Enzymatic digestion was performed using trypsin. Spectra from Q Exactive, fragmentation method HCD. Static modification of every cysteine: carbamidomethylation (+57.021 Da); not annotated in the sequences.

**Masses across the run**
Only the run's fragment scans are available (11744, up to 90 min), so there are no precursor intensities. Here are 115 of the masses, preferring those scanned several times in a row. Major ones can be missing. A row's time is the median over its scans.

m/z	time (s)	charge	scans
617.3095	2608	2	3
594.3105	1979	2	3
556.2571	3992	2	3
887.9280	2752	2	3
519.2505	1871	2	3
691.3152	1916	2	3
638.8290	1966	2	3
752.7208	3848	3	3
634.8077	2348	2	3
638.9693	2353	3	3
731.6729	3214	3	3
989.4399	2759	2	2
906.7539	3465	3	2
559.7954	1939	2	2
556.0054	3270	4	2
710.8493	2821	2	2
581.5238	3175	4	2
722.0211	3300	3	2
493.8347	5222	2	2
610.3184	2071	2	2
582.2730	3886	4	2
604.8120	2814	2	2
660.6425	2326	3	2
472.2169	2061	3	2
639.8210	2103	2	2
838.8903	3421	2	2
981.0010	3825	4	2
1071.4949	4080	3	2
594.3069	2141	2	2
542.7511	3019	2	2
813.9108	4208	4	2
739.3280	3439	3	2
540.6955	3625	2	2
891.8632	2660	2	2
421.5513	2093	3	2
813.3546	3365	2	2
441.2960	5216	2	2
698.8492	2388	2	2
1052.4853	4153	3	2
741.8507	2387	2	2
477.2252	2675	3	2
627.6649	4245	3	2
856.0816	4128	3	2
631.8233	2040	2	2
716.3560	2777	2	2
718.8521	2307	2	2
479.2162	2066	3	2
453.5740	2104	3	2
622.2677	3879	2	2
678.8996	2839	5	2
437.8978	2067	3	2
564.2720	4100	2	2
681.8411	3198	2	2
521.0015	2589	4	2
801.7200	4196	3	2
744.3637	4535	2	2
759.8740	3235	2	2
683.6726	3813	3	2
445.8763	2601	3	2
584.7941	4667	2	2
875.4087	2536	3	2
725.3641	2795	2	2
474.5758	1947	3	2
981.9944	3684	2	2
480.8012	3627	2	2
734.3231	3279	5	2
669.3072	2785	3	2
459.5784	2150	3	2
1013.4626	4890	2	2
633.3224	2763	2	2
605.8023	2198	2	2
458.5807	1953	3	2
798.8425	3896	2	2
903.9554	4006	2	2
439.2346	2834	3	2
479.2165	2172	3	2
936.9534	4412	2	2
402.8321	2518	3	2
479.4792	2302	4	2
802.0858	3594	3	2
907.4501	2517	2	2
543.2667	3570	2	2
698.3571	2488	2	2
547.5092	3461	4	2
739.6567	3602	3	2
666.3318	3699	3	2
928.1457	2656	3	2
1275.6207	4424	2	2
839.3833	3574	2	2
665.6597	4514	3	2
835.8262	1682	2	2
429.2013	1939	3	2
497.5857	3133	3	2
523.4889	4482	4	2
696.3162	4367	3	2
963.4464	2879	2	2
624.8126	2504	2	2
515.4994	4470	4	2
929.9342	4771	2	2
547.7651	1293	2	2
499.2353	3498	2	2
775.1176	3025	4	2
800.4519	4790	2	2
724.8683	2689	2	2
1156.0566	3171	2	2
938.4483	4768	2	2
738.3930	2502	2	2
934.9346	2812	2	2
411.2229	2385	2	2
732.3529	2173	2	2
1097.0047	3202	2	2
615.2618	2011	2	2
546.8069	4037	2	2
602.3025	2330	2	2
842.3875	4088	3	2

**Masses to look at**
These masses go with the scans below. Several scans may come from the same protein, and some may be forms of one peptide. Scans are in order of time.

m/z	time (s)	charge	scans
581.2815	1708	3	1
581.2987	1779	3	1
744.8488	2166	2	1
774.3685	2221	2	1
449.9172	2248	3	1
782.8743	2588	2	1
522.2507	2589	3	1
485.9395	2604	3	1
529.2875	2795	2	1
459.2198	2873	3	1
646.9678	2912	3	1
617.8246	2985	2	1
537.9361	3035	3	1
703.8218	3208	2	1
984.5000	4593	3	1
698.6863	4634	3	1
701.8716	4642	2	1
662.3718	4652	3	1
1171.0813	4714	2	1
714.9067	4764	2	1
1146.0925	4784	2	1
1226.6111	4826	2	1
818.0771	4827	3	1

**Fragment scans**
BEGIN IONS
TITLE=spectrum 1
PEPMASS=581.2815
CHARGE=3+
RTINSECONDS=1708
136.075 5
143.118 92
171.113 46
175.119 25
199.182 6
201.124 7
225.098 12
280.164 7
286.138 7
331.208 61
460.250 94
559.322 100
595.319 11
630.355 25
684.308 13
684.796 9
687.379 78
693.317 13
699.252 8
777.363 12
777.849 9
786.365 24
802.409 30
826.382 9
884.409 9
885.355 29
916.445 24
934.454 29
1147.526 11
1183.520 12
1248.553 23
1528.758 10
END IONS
Peak labels:
- y1, 175.119
- y3, 331.208
- y4, 460.250
- y5, 559.322
- y5++, 280.164
- y6, 630.355
- y7, 687.379
- y8, 802.409
- y9, 916.445
- y11, 1147.526
- y12, 1248.553
- y13++, 693.317
- y15++, 786.365
- b2, 171.113
- b6, 595.319
- b8, 826.382
- b12, 1183.520
- y13-H2O++, 684.308
- y13-NH3++, 684.796
- y15-H2O++, 777.363
- y15-NH3++, 777.849
- a2, 143.118
- int SH, 225.098
- int VEG, 286.138
Assignment: AVVSHTCANDGAVEGVR
Chance of being right: 0.99
Other possibilities: none

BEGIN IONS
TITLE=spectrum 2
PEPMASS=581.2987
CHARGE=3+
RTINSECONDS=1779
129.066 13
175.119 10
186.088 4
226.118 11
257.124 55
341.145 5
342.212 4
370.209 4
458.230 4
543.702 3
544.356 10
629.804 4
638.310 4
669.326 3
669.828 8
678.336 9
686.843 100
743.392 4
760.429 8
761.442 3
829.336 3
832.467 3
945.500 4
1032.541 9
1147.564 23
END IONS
Peak labels:
- y1, 175.119
- y4, 544.356
- y6, 760.429
- y9, 1032.541
- y10, 1147.564
- y11++, 638.310
- y12++, 686.843
- y13++, 743.392
- b2, 129.066
- b3, 257.124
- b4, 370.209
- y11-NH3++, 629.804
- y12-NH3++, 678.336
- a4, 342.212
- int GQ, 186.088
- int PQ, 226.118
- int PQD, 341.145
Assignment: AGQIPQDSNATDQIKR
Chance of being right: 0.99
Other possibilities: none

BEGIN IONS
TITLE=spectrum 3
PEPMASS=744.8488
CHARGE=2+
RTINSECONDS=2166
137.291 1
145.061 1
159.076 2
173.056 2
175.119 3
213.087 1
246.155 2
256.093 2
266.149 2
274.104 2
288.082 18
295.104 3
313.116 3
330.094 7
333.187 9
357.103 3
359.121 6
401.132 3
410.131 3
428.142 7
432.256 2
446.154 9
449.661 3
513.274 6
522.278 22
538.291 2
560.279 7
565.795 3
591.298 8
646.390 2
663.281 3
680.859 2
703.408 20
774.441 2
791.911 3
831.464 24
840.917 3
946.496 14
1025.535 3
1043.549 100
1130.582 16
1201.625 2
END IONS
Peak labels:
- y1, 175.119
- y2, 246.155
- y3, 333.187
- y4, 432.256
- y6, 646.390
- y7, 703.408
- y8, 774.441
- y9, 831.464
- y10, 946.496
- y11, 1043.549
- y11++, 522.278
- y12, 1130.582
- y12++, 565.795
- y13, 1201.625
- b2, 173.056
- b3, 288.082
- b4, 359.121
- b5, 446.154
- y11-H2O, 1025.535
- y11-H2O++, 513.274
- b5-H2O, 428.142
- a2, 145.061
- int AS, 159.076
- int PD, 213.087
- int DAS-H2O, 256.093
- int DAS, 274.104
Assignment: DGDASPDGAGTLVSAR
Chance of being right: 0.99
Other possibilities: none

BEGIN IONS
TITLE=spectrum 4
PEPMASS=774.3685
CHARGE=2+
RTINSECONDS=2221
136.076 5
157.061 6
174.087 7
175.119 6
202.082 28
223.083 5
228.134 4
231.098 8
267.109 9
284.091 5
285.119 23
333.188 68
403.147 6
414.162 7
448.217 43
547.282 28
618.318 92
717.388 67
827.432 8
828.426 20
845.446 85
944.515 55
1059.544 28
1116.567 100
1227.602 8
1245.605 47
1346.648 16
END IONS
Peak labels:
- y1, 175.119
- y3, 333.188
- y4, 448.217
- y5, 547.282
- y6, 618.318
- y7, 717.388
- y8, 845.446
- y9, 944.515
- y10, 1059.544
- y11, 1116.567
- y12, 1245.605
- y13, 1346.648
- b2, 202.082
- y8-H2O, 827.432
- y8-NH3, 828.426
- y12-H2O, 1227.602
- b3-H2O, 285.119
- b4-H2O, 414.162
- a2, 174.087
- int VQ, 228.134
- int TE, 231.098
- int TEGD, 403.147
Assignment: NSTEGDVQVAVDGTR
Chance of being right: 0.99
Other possibilities: none

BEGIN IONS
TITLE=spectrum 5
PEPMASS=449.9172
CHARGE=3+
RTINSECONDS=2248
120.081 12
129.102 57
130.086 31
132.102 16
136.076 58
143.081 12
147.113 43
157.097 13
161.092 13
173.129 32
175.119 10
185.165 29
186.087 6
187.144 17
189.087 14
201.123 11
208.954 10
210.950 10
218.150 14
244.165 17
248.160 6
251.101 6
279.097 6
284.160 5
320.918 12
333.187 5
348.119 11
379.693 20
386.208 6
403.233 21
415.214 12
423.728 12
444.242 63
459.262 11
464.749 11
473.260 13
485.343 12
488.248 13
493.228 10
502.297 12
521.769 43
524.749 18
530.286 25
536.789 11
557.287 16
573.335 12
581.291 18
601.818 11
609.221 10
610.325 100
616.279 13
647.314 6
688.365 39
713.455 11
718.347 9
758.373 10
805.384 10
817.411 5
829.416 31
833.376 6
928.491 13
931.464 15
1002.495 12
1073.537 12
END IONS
Peak labels:
- y1, 147.113
- y2, 218.150
- y4, 403.233
- y5, 502.297
- y6, 573.335
- y7, 688.365
- y8, 817.411
- y10++, 536.789
- y11++, 610.325
- b7++, 423.728
- b8++, 473.260
- b9++, 530.286
- y1-H2O, 129.102
- y1-NH3, 130.086
- y2-NH3, 201.123
- y4-NH3, 386.208
- y11-NH3++, 601.818
- b6-NH3, 758.373
- b6-NH3++, 379.693
- b7-NH3, 829.416
- b7-NH3++, 415.214
- b8-NH3, 928.491
- b8-NH3++, 464.749
- b9-NH3++, 521.769
- b10-NH3++, 557.287
- parent-NH3+++, 444.242
- int AA, 143.081
- int NA, 186.087
- Imm-F, 120.081
Assignment: KFRVEDAVNAAK
Chance of being right: 0.99
Other possibilities: none

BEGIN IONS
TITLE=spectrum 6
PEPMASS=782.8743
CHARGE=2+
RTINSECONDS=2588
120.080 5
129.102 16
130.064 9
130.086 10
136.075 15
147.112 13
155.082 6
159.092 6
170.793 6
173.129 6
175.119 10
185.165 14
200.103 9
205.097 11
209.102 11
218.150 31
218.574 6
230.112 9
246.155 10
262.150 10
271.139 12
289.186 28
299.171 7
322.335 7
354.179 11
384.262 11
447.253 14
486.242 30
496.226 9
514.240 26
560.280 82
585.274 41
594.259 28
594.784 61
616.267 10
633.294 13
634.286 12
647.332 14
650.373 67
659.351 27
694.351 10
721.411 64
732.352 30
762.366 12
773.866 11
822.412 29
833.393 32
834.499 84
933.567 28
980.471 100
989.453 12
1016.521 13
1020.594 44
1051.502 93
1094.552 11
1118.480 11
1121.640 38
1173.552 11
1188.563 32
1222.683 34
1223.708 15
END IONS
Peak labels:
- y1, 147.112
- y2, 218.150
- y3, 289.186
- y5, 447.253
- y7, 647.332
- y8, 762.366
- y9, 833.393
- y10, 980.471
- y11, 1051.502
- y12, 1188.563
- y12++, 594.784
- b2, 205.097
- b5, 514.240
- b6, 585.274
- b7, 732.352
- b10, 989.453
- b11, 1118.480
- y1-H2O, 129.102
- y1-NH3, 130.086
- b5-H2O, 496.226
- b12-H2O++, 594.259
- a5, 486.242
- parent-H2O++, 773.866
- int HA, 209.102
- int GAT, 230.112
- Imm-F, 120.080
Assignment: FGATHAFADAESAAAK
Chance of being right: 0.99
Other possibilities: none
Probable co-eluting peptide: AAGAATTSVIAPLQHR (2+, m/z 782.44): y1 175.119, b3 200.103, b4 271.139, y5 650.373, y6 721.411, y9 1020.594, y10 1121.640, y11 1222.683

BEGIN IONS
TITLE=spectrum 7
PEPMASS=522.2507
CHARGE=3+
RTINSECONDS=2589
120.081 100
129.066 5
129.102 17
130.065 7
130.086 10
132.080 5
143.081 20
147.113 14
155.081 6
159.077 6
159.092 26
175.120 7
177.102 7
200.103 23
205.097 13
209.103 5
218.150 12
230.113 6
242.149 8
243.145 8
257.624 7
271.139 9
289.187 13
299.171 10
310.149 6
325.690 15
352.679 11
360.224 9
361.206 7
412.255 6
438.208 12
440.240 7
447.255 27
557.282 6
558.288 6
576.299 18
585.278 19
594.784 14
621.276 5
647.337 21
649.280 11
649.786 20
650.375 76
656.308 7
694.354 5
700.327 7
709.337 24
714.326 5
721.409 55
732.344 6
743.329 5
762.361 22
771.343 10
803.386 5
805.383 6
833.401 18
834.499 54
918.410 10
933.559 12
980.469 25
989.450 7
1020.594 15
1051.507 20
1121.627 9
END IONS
Same neutral mass as scan 6, in a different charge state and at about the same time. Recurring here: scan 6's y3, y5, y7, y8, y9, y10, y11 and y12++.
Peak labels:
- y1, 147.113
- y2, 218.150
- y3, 289.187
- y4, 360.224
- y5, 447.255
- y6, 576.299
- y7, 647.337
- y8, 762.361
- y9, 833.401
- y10, 980.469
- y11, 1051.507
- y12++, 594.784
- y15++, 709.337
- b2, 205.097
- b5++, 257.624
- b6, 585.278
- b7, 732.344
- b8, 803.386
- b9, 918.410
- b10, 989.450
- y1-H2O, 129.102
- y1-NH3, 130.086
- y6-H2O, 558.288
- y15-H2O++, 700.327
- a2, 177.102
- a6, 557.282
- int GA, 129.066
- int SA, 159.077
- int HA, 209.103
- int GAT, 230.113
- int ATH, 310.149
- Imm-F, 120.081
Assignment: FGATHAFADAESAAAK
Chance of being right: 0.99
Other possibilities: none
Probable co-eluting peptide: AAGAATTSVIAPLQHR (3+, m/z 521.96): b2 143.081, y1 175.120, b3 200.103, b4 271.139, y3 440.240, y5 650.375, y6 721.409, y7 834.499, y8 933.559, y9 1020.594

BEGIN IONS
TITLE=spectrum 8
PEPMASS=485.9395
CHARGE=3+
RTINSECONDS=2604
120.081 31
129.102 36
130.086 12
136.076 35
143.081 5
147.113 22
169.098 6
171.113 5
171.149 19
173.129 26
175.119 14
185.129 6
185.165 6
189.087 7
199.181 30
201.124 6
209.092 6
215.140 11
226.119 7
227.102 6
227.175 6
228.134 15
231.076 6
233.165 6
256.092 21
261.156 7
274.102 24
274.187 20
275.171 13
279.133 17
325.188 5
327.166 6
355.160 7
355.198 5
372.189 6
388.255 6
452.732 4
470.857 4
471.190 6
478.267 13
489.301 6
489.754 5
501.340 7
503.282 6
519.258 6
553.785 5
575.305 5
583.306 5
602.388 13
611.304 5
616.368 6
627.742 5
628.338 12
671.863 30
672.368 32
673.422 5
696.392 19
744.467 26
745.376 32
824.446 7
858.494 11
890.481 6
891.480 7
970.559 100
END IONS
Peak labels:
- y1, 147.113
- y2, 275.171
- y3, 388.255
- y4, 501.340
- y5, 616.368
- y6, 744.467
- y8, 970.559
- y12++, 671.863
- b2, 171.113
- b6, 583.306
- y1-H2O, 129.102
- y1-NH3, 130.086
- int GDT-H2O, 256.092
- int GDT, 274.102
- int PEK, 355.198
- int PEKDLL, 696.392
- y12++ isotope, 672.368
Assignment: LGDTVPEKDLLQK
Chance of being right: 0.99
Other possibilities: none

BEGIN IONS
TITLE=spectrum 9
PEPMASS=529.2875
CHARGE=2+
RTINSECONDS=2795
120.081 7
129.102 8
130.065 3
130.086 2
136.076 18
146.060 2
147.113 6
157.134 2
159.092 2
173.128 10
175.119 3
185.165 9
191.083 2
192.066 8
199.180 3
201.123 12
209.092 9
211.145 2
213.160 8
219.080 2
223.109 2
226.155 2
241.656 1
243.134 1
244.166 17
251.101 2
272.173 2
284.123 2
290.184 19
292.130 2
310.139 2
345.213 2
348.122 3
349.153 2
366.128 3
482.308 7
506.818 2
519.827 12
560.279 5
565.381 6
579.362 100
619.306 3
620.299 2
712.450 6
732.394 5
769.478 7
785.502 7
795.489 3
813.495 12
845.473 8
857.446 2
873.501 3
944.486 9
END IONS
Peak labels:
- y1, 175.119
- y2, 272.173
- y4, 482.308
- y4++, 241.656
- y5, 579.362
- y5++, 290.184
- y7, 857.446
- y8, 944.486
- b2, 201.123
- a2, 173.128
- int PL, 211.145
- int SY-CO, 223.109
- int SY, 251.101
- int DPP, 310.139
- int SYD-H2O, 348.122
- int SYD, 366.128
- Imm-Y, 136.076
Assignment: ISYDPPLPR
Chance of being right: 0.98
Other possibilities: none

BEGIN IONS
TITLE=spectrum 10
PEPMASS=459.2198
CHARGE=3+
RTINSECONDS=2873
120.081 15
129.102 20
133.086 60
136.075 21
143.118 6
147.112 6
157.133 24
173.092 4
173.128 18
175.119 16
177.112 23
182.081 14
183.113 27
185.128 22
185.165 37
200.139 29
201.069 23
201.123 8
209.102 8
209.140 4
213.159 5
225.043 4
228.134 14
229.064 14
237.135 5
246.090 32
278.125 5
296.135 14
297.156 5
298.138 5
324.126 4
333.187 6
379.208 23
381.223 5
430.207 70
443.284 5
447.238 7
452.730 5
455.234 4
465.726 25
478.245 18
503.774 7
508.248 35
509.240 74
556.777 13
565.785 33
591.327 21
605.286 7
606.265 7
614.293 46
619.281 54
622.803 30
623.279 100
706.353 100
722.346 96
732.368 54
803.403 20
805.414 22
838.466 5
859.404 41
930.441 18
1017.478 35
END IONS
Peak labels:
- y1, 175.119
- y3, 379.208
- y4, 508.248
- y5, 623.279
- y6, 722.346
- y7, 859.404
- y7++, 430.207
- y8, 930.441
- y8++, 465.726
- y9, 1017.478
- y9++, 509.240
- y10++, 565.785
- y11++, 622.803
- b2, 246.090
- y10-H2O++, 556.777
- y11-NH3++, 614.293
- b2-NH3, 229.064
- int LS-CO, 173.128
- int LS-H2O, 183.113
- int NL-CO, 200.139
- int LS, 201.123
- int AH, 209.102
- int HV-CO, 209.140
- int NL, 228.134
- int HV, 237.135
- int SAH-H2O, 278.125
- int SAH, 296.135
- Imm-F, 120.081
Assignment: MNLSAHVDEFGR
Chance of being right: 0.99
Other possibilities: none

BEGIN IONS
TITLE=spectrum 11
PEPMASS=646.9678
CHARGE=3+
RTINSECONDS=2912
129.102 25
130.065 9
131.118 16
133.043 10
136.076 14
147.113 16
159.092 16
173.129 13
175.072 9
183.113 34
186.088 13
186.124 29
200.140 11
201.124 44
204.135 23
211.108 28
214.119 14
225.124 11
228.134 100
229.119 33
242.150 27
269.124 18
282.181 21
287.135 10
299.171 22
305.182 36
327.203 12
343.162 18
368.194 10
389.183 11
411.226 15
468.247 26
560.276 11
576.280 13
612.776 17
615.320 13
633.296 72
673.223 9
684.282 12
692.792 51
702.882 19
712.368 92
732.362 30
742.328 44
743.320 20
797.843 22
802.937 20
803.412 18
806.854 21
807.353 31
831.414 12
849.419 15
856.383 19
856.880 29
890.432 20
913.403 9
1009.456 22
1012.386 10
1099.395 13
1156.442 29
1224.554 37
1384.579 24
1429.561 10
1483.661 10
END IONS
Peak labels:
- y1, 147.113
- y2, 204.135
- y3, 305.182
- y4, 468.247
- y5, 615.320
- y6, 712.368
- y7, 849.419
- y8, 1009.456
- y10, 1224.554
- y10++, 612.776
- y11, 1384.579
- y11++, 692.792
- y12++, 742.328
- y13++, 806.854
- y14++, 856.383
- y15++, 913.403
- b2, 228.134
- b3, 327.203
- y1-H2O, 129.102
- y2-H2O, 186.124
- y7-H2O, 831.414
- y11-NH3++, 684.282
- y13-H2O++, 797.843
- b2-NH3, 211.108
- a2, 200.140
- int VE-CO, 201.124
- int NV, 214.119
- int VE, 229.119
- int NVE, 343.162
- Imm-C(cam), 133.043
- Imm-Y, 136.076
- y13++ isotope, 807.353
- y14++ isotope, 856.880
Assignment: INVEVCSQCHPFYTGK
Chance of being right: 0.99
Other possibilities: none

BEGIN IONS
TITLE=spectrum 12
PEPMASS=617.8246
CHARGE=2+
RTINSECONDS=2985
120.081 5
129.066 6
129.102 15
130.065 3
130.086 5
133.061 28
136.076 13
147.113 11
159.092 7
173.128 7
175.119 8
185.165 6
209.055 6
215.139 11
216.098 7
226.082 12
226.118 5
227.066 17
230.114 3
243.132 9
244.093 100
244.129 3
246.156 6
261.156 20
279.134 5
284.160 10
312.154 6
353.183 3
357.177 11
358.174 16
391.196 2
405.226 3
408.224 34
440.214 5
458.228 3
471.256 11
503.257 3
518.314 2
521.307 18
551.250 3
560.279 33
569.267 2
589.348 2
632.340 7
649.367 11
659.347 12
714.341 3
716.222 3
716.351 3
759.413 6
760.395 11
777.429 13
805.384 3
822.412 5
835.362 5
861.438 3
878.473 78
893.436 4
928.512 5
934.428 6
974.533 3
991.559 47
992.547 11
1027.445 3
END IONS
Peak labels:
- y1, 147.113
- y2, 261.156
- y3, 408.224
- y4, 521.307
- y5, 649.367
- y6, 777.429
- y7, 878.473
- y8, 991.559
- b2, 244.093
- b3, 357.177
- b4, 458.228
- b6, 714.341
- y1-H2O, 129.102
- y1-NH3, 130.086
- y2-NH3, 244.129
- y3-NH3, 391.196
- y5-NH3, 632.340
- y6-NH3, 760.395
- y7-NH3, 861.438
- y8-NH3, 974.533
- b2-H2O, 226.082
- b2-NH3, 227.066
- b4-H2O, 440.214
- a2, 216.098
- int IT, 215.139
- int TQ, 230.114
- int TQQ, 358.174
- int QITQ, 471.256
- int QIFN, 503.257
- Imm-F, 120.081
Assignment: DQITQQIFNK
Chance of being right: 0.99
Other possibilities: none

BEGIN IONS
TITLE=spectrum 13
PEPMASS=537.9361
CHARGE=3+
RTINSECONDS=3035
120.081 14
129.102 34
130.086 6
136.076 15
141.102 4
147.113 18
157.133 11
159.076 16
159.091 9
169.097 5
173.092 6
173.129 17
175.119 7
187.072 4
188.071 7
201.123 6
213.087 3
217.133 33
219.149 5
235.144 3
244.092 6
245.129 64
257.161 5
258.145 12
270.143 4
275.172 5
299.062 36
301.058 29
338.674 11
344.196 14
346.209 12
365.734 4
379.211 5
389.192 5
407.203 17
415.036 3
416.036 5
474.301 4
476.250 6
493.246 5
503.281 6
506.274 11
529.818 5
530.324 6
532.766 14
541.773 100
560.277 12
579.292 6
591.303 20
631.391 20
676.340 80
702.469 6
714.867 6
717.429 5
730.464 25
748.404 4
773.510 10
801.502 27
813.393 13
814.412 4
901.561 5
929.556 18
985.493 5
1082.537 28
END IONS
Peak labels:
- y1, 175.119
- y5, 579.292
- y6, 676.340
- y6++, 338.674
- y7, 813.393
- y7++, 407.203
- y9, 985.493
- y9++, 493.246
- y10, 1082.537
- y10++, 541.773
- y11++, 591.303
- b2, 187.072
- y10-H2O++, 532.766
- a2, 159.076
- int PAT, 270.143
- int PFV, 344.196
- Imm-F, 120.081
Assignment: DAPFVPATHPAFGER
Chance of being right: 0.99
Other possibilities: none

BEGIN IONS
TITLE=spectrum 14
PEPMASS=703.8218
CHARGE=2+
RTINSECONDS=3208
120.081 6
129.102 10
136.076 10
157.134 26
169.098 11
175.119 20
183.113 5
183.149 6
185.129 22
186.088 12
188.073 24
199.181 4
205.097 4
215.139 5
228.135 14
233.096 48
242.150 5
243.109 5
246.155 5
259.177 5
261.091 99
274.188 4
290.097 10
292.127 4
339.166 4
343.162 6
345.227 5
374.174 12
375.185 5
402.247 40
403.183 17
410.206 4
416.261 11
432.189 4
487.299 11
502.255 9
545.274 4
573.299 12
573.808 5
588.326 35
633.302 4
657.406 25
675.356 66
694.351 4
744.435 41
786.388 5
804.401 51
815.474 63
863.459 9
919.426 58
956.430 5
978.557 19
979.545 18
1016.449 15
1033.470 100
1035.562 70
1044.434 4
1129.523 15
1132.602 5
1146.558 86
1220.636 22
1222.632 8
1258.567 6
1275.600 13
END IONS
Peak labels:
- y1, 175.119
- y2, 274.188
- y3, 345.227
- y4, 402.247
- y5, 588.326
- y6, 675.356
- y7, 804.401
- y8, 919.426
- y9, 1033.470
- y10, 1146.558
- y11, 1275.600
- b2, 261.091
- b3, 374.174
- y7-H2O, 786.388
- y9-NH3, 1016.449
- y10-NH3, 1129.523
- y11-NH3, 1258.567
- a2, 233.096
- int LN, 228.135
- int LND, 343.162
Assignment: MELNDESWGAVR
Chance of being right: 0.99
Other possibilities: none

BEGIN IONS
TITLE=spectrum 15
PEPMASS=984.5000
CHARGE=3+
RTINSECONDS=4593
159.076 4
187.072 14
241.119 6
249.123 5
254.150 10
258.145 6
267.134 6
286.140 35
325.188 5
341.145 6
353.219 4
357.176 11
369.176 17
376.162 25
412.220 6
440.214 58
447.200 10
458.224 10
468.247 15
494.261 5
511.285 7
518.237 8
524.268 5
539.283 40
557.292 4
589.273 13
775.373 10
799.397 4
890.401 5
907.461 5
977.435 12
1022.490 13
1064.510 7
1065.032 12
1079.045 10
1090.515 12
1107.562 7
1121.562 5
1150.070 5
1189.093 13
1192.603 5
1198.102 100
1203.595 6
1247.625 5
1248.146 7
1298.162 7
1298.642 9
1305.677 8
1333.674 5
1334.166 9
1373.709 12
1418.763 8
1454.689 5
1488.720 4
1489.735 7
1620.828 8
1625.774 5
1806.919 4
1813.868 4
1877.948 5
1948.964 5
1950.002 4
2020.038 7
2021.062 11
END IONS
Peak labels:
- y3, 376.162
- y4, 447.200
- y5, 518.237
- y6, 589.273
- y8, 775.373
- y9, 890.401
- y10, 977.435
- y11, 1090.515
- y12, 1203.595
- y14, 1373.709
- y15, 1488.720
- y16, 1625.774
- y18, 1813.868
- y22++, 1064.510
- y25++, 1198.102
- y26++, 1247.625
- y27++, 1298.162
- y28++, 1333.674
- b2, 187.072
- b3, 286.140
- b4, 357.176
- b5, 458.224
- b6, 557.292
- y25-H2O++, 1189.093
- b5-H2O, 440.214
- b6-H2O, 539.283
- a2, 159.076
- a3, 258.145
- int VPG, 254.150
- int PGLG, 325.188
- int PGLGS, 412.220
- y28++ isotope, 1334.166
- y15 isotope, 1489.735
Assignment: DAVATVPGLGSGLSTHDGLLLSDSVAAAHGY
Chance of being right: 0.99
Other possibilities: none

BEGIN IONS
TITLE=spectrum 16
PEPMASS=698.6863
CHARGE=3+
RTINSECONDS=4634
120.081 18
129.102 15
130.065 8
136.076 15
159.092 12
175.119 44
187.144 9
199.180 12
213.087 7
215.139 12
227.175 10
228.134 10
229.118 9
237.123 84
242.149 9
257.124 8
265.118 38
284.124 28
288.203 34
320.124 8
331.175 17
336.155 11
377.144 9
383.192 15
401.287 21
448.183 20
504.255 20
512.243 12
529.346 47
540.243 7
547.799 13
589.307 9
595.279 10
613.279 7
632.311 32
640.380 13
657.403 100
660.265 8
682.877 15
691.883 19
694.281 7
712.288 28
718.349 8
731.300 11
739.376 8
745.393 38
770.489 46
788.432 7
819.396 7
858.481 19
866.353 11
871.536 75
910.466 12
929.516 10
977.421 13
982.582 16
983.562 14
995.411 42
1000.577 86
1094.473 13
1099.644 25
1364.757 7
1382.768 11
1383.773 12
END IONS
Peak labels:
- y1, 175.119
- y2, 288.203
- y3, 401.287
- y4, 529.346
- y5, 657.403
- y6, 770.489
- y7, 871.536
- y8, 1000.577
- y9, 1099.644
- y12, 1382.768
- y12++, 691.883
- b2, 265.118
- b3, 336.155
- b5, 540.243
- b7, 712.288
- b10, 995.411
- b11, 1094.473
- y5-NH3, 640.380
- y12-H2O, 1364.757
- y12-H2O++, 682.877
- b7-H2O, 694.281
- a2, 237.123
- int TL-CO, 187.144
- int II-CO, 199.180
- int DP, 213.087
- int TL, 215.139
- int II, 227.175
- int EV, 229.118
- int LQ, 242.149
- int QQ, 257.124
- int PGE, 284.124
- int FGD, 320.124
- int GFGD, 377.144
- int PGEV, 383.192
- int PGEVET, 613.279
- Imm-F, 120.081
- Imm-Y, 136.076
- y12 isotope, 1383.773
Assignment: TYAGFGDPGEVETLQQIIR
Chance of being right: 0.99
Other possibilities: none

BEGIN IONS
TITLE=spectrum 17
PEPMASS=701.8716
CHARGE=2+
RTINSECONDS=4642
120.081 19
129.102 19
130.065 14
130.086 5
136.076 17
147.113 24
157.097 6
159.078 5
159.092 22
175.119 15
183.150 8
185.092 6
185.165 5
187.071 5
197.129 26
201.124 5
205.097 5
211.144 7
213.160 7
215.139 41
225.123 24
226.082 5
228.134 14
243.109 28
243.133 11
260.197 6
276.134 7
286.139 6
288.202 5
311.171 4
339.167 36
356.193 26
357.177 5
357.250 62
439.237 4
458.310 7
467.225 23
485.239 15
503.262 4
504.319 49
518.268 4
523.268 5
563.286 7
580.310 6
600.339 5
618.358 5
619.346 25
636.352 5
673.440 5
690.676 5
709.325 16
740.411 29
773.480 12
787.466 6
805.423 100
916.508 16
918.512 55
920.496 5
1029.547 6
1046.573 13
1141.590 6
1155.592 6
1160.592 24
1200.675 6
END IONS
Peak labels:
- y1, 147.113
- y2, 260.197
- y3, 357.250
- y4, 504.319
- y5, 619.346
- y6, 805.423
- y7, 918.512
- y8, 1046.573
- b2, 243.133
- b3, 357.177
- b4, 485.239
- y1-H2O, 129.102
- y1-NH3, 130.086
- y8-NH3, 1029.547
- b2-H2O, 225.123
- b3-H2O, 339.167
- b4-H2O, 467.225
- b5-H2O, 580.310
- a2, 215.139
- int PI-CO, 183.150
- int PI, 211.144
- int LN, 228.134
- int NQ, 243.109
- int LNQ, 356.193
- Imm-F, 120.081
- Imm-W, 159.092
Assignment: ELNQIWDFPIK
Chance of being right: 0.99
Other possibilities: none

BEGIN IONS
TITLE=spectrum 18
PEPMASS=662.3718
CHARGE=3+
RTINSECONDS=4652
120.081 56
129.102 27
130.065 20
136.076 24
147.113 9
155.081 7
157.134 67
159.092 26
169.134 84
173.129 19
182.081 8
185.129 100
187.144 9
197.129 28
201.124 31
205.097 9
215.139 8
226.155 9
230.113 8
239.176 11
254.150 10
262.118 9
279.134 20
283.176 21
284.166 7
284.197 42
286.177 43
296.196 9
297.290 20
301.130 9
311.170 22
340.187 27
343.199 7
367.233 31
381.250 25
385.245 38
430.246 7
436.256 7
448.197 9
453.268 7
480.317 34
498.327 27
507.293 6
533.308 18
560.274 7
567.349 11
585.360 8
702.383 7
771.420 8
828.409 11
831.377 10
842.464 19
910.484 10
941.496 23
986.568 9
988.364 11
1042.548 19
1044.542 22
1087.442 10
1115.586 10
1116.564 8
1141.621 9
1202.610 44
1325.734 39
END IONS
Peak labels:
- y3, 286.177
- y4, 343.199
- b2, 185.129
- b3, 284.197
- b4, 385.245
- b5, 498.327
- b6, 585.360
- b8, 771.420
- b10, 986.568
- b13, 1325.734
- y17-H2O++, 842.464
- b4-H2O, 367.233
- b5-H2O, 480.317
- b6-H2O, 567.349
- b11-H2O++, 533.308
- a2, 157.134
- int GP, 155.081
- int PV-CO, 169.134
- int VT-CO, 173.129
- int TL-CO, 187.144
- int PV, 197.129
- int VT, 201.124
- int FG, 205.097
- int TL, 215.139
- int KP, 226.155
- int GPV, 254.150
- int FGG, 262.118
- int GGPV, 311.170
- int PIE, 340.187
- int PIEI, 453.268
- Imm-F, 120.081
Assignment: ALVTLSADSKPIEIFGGPVA
Chance of being right: 0.99
Other possibilities: none

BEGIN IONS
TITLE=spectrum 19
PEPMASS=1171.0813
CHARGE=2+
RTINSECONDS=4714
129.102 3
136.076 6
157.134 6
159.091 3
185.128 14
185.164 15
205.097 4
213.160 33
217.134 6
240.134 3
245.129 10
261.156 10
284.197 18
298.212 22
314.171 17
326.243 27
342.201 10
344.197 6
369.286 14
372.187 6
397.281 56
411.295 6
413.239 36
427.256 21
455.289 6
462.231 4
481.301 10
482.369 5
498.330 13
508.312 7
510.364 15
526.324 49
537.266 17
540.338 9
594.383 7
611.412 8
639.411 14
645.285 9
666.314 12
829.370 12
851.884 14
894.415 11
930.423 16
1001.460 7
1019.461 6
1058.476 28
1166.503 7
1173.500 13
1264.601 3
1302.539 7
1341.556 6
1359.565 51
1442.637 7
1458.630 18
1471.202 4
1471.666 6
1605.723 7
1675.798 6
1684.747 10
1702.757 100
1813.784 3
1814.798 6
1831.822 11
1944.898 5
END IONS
Peak labels:
- y2, 261.156
- y4, 537.266
- y5, 666.314
- y6, 829.370
- y7, 930.423
- y8, 1001.460
- y9, 1058.476
- y10, 1173.500
- y11, 1302.539
- y12, 1359.565
- y13, 1458.630
- y14, 1605.723
- y15, 1702.757
- y15++, 851.884
- y16, 1831.822
- y17, 1944.898
- b2, 213.160
- b3, 326.243
- b4, 397.281
- b5, 510.364
- b6, 639.411
- y1-H2O, 129.102
- y3-H2O, 372.187
- y12-H2O, 1341.556
- y15-H2O, 1684.747
- y16-H2O, 1813.784
- y16-NH3, 1814.798
- a2, 185.164
- a4, 369.286
- a5, 482.369
- a6, 611.412
- int IA-CO, 157.134
- int IA, 185.128
- int PF-CO, 217.134
- int PF, 245.129
- int IIA, 298.212
- int ALE, 314.171
- int PFV, 344.197
- int IIAL, 411.295
- int IALE, 427.256
- int PFVGED, 645.285
- Imm-Y, 136.076
Assignment: VIIALEPFVGEDGATYEFENK
Chance of being right: 0.99
Other possibilities: none

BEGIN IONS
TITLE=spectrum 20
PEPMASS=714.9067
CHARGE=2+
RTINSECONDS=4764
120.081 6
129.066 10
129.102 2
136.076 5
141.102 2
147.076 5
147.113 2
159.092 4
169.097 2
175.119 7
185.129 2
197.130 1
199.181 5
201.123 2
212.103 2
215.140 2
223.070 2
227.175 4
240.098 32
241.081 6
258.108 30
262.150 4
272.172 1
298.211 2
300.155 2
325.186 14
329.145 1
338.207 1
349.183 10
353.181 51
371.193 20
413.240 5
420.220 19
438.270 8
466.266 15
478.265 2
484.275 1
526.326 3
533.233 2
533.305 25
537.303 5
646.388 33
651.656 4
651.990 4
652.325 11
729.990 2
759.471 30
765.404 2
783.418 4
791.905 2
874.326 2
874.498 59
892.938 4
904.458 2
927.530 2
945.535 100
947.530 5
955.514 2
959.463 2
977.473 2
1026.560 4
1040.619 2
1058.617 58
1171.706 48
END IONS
Peak labels:
- y1, 175.119
- y2, 262.150
- y3, 349.183
- y4, 420.220
- y5, 533.305
- y6, 646.388
- y7, 759.471
- y8, 874.498
- y9, 945.535
- y10, 1058.617
- y11, 1171.706
- b2, 258.108
- b3, 371.193
- b4, 484.275
- b7, 783.418
- y9-H2O, 927.530
- b2-H2O, 240.098
- b2-NH3, 241.081
- b3-H2O, 353.181
- b4-H2O, 466.266
- b5-H2O, 537.303
- b6-H2O, 652.325
- int LA, 185.129
- int LL-CO, 199.181
- int LL, 227.175
- int LLA, 298.211
- int LAD, 300.155
- int LLAD, 413.240
Assignment: EQLLADILLASSR
Chance of being right: 0.99
Other possibilities: none

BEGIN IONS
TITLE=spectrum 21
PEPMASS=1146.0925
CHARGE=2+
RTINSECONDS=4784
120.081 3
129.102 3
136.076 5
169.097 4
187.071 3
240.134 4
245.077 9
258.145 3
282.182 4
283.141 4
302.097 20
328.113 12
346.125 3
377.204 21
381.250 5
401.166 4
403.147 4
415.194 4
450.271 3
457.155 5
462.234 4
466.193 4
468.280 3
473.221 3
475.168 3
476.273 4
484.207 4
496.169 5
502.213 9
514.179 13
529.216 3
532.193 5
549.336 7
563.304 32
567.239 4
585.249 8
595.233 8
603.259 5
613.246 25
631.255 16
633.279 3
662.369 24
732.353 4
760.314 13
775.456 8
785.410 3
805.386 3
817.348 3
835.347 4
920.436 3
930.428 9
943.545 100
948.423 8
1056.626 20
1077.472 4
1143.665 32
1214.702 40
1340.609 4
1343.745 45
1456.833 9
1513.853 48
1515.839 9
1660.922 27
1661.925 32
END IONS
Peak labels:
- y3, 377.204
- y4, 476.273
- y5, 563.304
- y6, 662.369
- y7, 775.456
- y9, 943.545
- y10, 1056.626
- y11, 1143.665
- y12, 1214.702
- y13, 1343.745
- y14, 1456.833
- y15, 1513.853
- y16, 1660.922
- b3, 346.125
- b4, 475.168
- b5, 532.193
- b6, 631.255
- b8, 835.347
- b9, 948.423
- b10, 1077.472
- y1-H2O, 129.102
- y2-H2O, 258.145
- b3-H2O, 328.113
- b4-H2O, 457.155
- b5-H2O, 514.179
- b6-H2O, 613.246
- b7-H2O, 760.314
- b8-H2O, 817.348
- b9-H2O, 930.428
- a6, 603.259
- a9, 920.436
- int PA, 169.097
- int EG, 187.071
- int DE, 245.077
- int LPA, 282.182
- int DEG, 302.097
- int PAIV, 381.250
- int DEGV, 401.166
- int TDEG, 403.147
- int PAIVS, 468.280
- Imm-F, 120.081
- y16 isotope, 1661.925
Assignment: ETDEGVFGLEASLPAIVSVTEK
Chance of being right: 0.90
Other possibilities: none

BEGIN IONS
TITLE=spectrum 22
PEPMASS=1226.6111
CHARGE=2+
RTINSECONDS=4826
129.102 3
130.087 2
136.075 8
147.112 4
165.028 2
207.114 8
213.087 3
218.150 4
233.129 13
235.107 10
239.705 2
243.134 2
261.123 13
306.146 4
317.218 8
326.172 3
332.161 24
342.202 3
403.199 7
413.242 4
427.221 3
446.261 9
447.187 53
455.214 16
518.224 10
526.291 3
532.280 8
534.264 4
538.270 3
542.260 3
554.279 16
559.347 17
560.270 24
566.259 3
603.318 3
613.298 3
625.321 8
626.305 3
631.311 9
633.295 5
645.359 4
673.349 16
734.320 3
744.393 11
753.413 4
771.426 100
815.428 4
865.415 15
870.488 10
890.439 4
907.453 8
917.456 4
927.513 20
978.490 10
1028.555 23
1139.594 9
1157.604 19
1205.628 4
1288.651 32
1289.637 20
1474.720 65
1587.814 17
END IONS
Peak labels:
- y1, 147.112
- y2, 218.150
- y3, 317.218
- y4, 446.261
- y5, 559.347
- y7, 771.426
- y8, 870.488
- y9, 927.513
- y10, 1028.555
- y11, 1157.604
- y12, 1288.651
- y13, 1474.720
- y14, 1587.814
- b2, 235.107
- b3, 306.146
- b4, 403.199
- b5, 566.259
- b8, 865.415
- b9, 978.490
- y1-H2O, 129.102
- y1-NH3, 130.087
- y7-H2O, 753.413
- y11-H2O, 1139.594
- b7-H2O, 734.320
- a2, 207.114
- int PD, 213.087
- int PY-CO, 233.129
- int LE, 243.134
- int PY, 261.123
- int PDL, 326.172
- int YAP, 332.161
- int DLI, 342.202
- int ADLI, 413.242
- int PYAD, 447.187
- int PDLE, 455.214
- int PDLEV, 554.279
- int PYADL, 560.270
- int PDLEVA, 625.321
- Imm-Y, 136.075
Assignment: AYAPYADLIWMETGVPDLEVAK
Chance of being right: 0.99
Other possibilities: none

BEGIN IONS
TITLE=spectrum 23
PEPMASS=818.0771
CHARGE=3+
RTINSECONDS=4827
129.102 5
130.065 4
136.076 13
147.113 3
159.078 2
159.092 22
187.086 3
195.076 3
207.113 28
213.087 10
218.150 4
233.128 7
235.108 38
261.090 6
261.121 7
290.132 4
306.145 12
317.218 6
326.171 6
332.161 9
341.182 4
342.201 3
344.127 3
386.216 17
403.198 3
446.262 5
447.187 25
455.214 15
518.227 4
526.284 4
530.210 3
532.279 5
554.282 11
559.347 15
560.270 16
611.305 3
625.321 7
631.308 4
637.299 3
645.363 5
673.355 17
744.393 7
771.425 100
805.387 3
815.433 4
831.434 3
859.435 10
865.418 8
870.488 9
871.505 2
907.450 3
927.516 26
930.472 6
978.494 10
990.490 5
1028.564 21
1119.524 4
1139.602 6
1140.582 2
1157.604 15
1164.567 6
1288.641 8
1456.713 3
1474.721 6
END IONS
The same neutral mass as scan 22, in a different charge state and at about the same time. Recurring here: scan 22's y5, y7, y8, y9, y10, y11, y12 and y13.
Peak labels:
- y1, 147.113
- y2, 218.150
- y3, 317.218
- y4, 446.262
- y5, 559.347
- y7, 771.425
- y7++, 386.216
- y8, 870.488
- y9, 927.516
- y10, 1028.564
- y11, 1157.604
- y12, 1288.641
- y13, 1474.721
- b2, 235.108
- b3, 306.145
- b4, 403.198
- b6, 637.299
- b9, 978.494
- b10, 1164.567
- y1-H2O, 129.102
- y11-H2O, 1139.602
- y11-NH3, 1140.582
- y13-H2O, 1456.713
- a2, 207.113
- int TG, 159.078
- int PD, 213.087
- int ME, 261.090
- int PDL, 326.171
- int YAP, 332.161
- int DLI, 342.201
- int PYAD, 447.187
- int PDLE, 455.214
- int PDLEV, 554.282
- int PYADL, 560.270
- int PDLEVA, 625.321
- int PYADLI, 673.355
- Imm-Y, 136.076
- Imm-W, 159.092
Assignment: AYAPYADLIWMETGVPDLEVAK
Chance of being right: 0.99
Other possibilities: none

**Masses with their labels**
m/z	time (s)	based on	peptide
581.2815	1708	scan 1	AVVSHTCANDGAVEGVR
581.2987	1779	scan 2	AGQIPQDSNATDQIKR
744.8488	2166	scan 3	DGDASPDGAGTLVSAR
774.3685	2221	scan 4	NSTEGDVQVAVDGTR
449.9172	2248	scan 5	KFRVEDAVNAAK
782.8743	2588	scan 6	FGATHAFADAESAAAK
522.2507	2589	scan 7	FGATHAFADAESAAAK
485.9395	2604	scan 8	LGDTVPEKDLLQK
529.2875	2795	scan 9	ISYDPPLPR
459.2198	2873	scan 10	MNLSAHVDEFGR
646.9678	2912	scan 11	INVEVCSQCHPFYTGK
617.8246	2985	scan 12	DQITQQIFNK
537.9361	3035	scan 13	DAPFVPATHPAFGER
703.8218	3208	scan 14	MELNDESWGAVR
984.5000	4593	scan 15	DAVATVPGLGSGLSTHDGLLLSDSVAAAHGY
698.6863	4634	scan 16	TYAGFGDPGEVETLQQIIR
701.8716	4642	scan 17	ELNQIWDFPIK
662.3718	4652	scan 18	ALVTLSADSKPIEIFGGPVA
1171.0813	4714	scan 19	VIIALEPFVGEDGATYEFENK
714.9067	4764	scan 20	EQLLADILLASSR
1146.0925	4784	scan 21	ETDEGVFGLEASLPAIVSVTEK
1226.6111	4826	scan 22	AYAPYADLIWMETGVPDLEVAK
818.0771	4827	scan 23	AYAPYADLIWMETGVPDLEVAK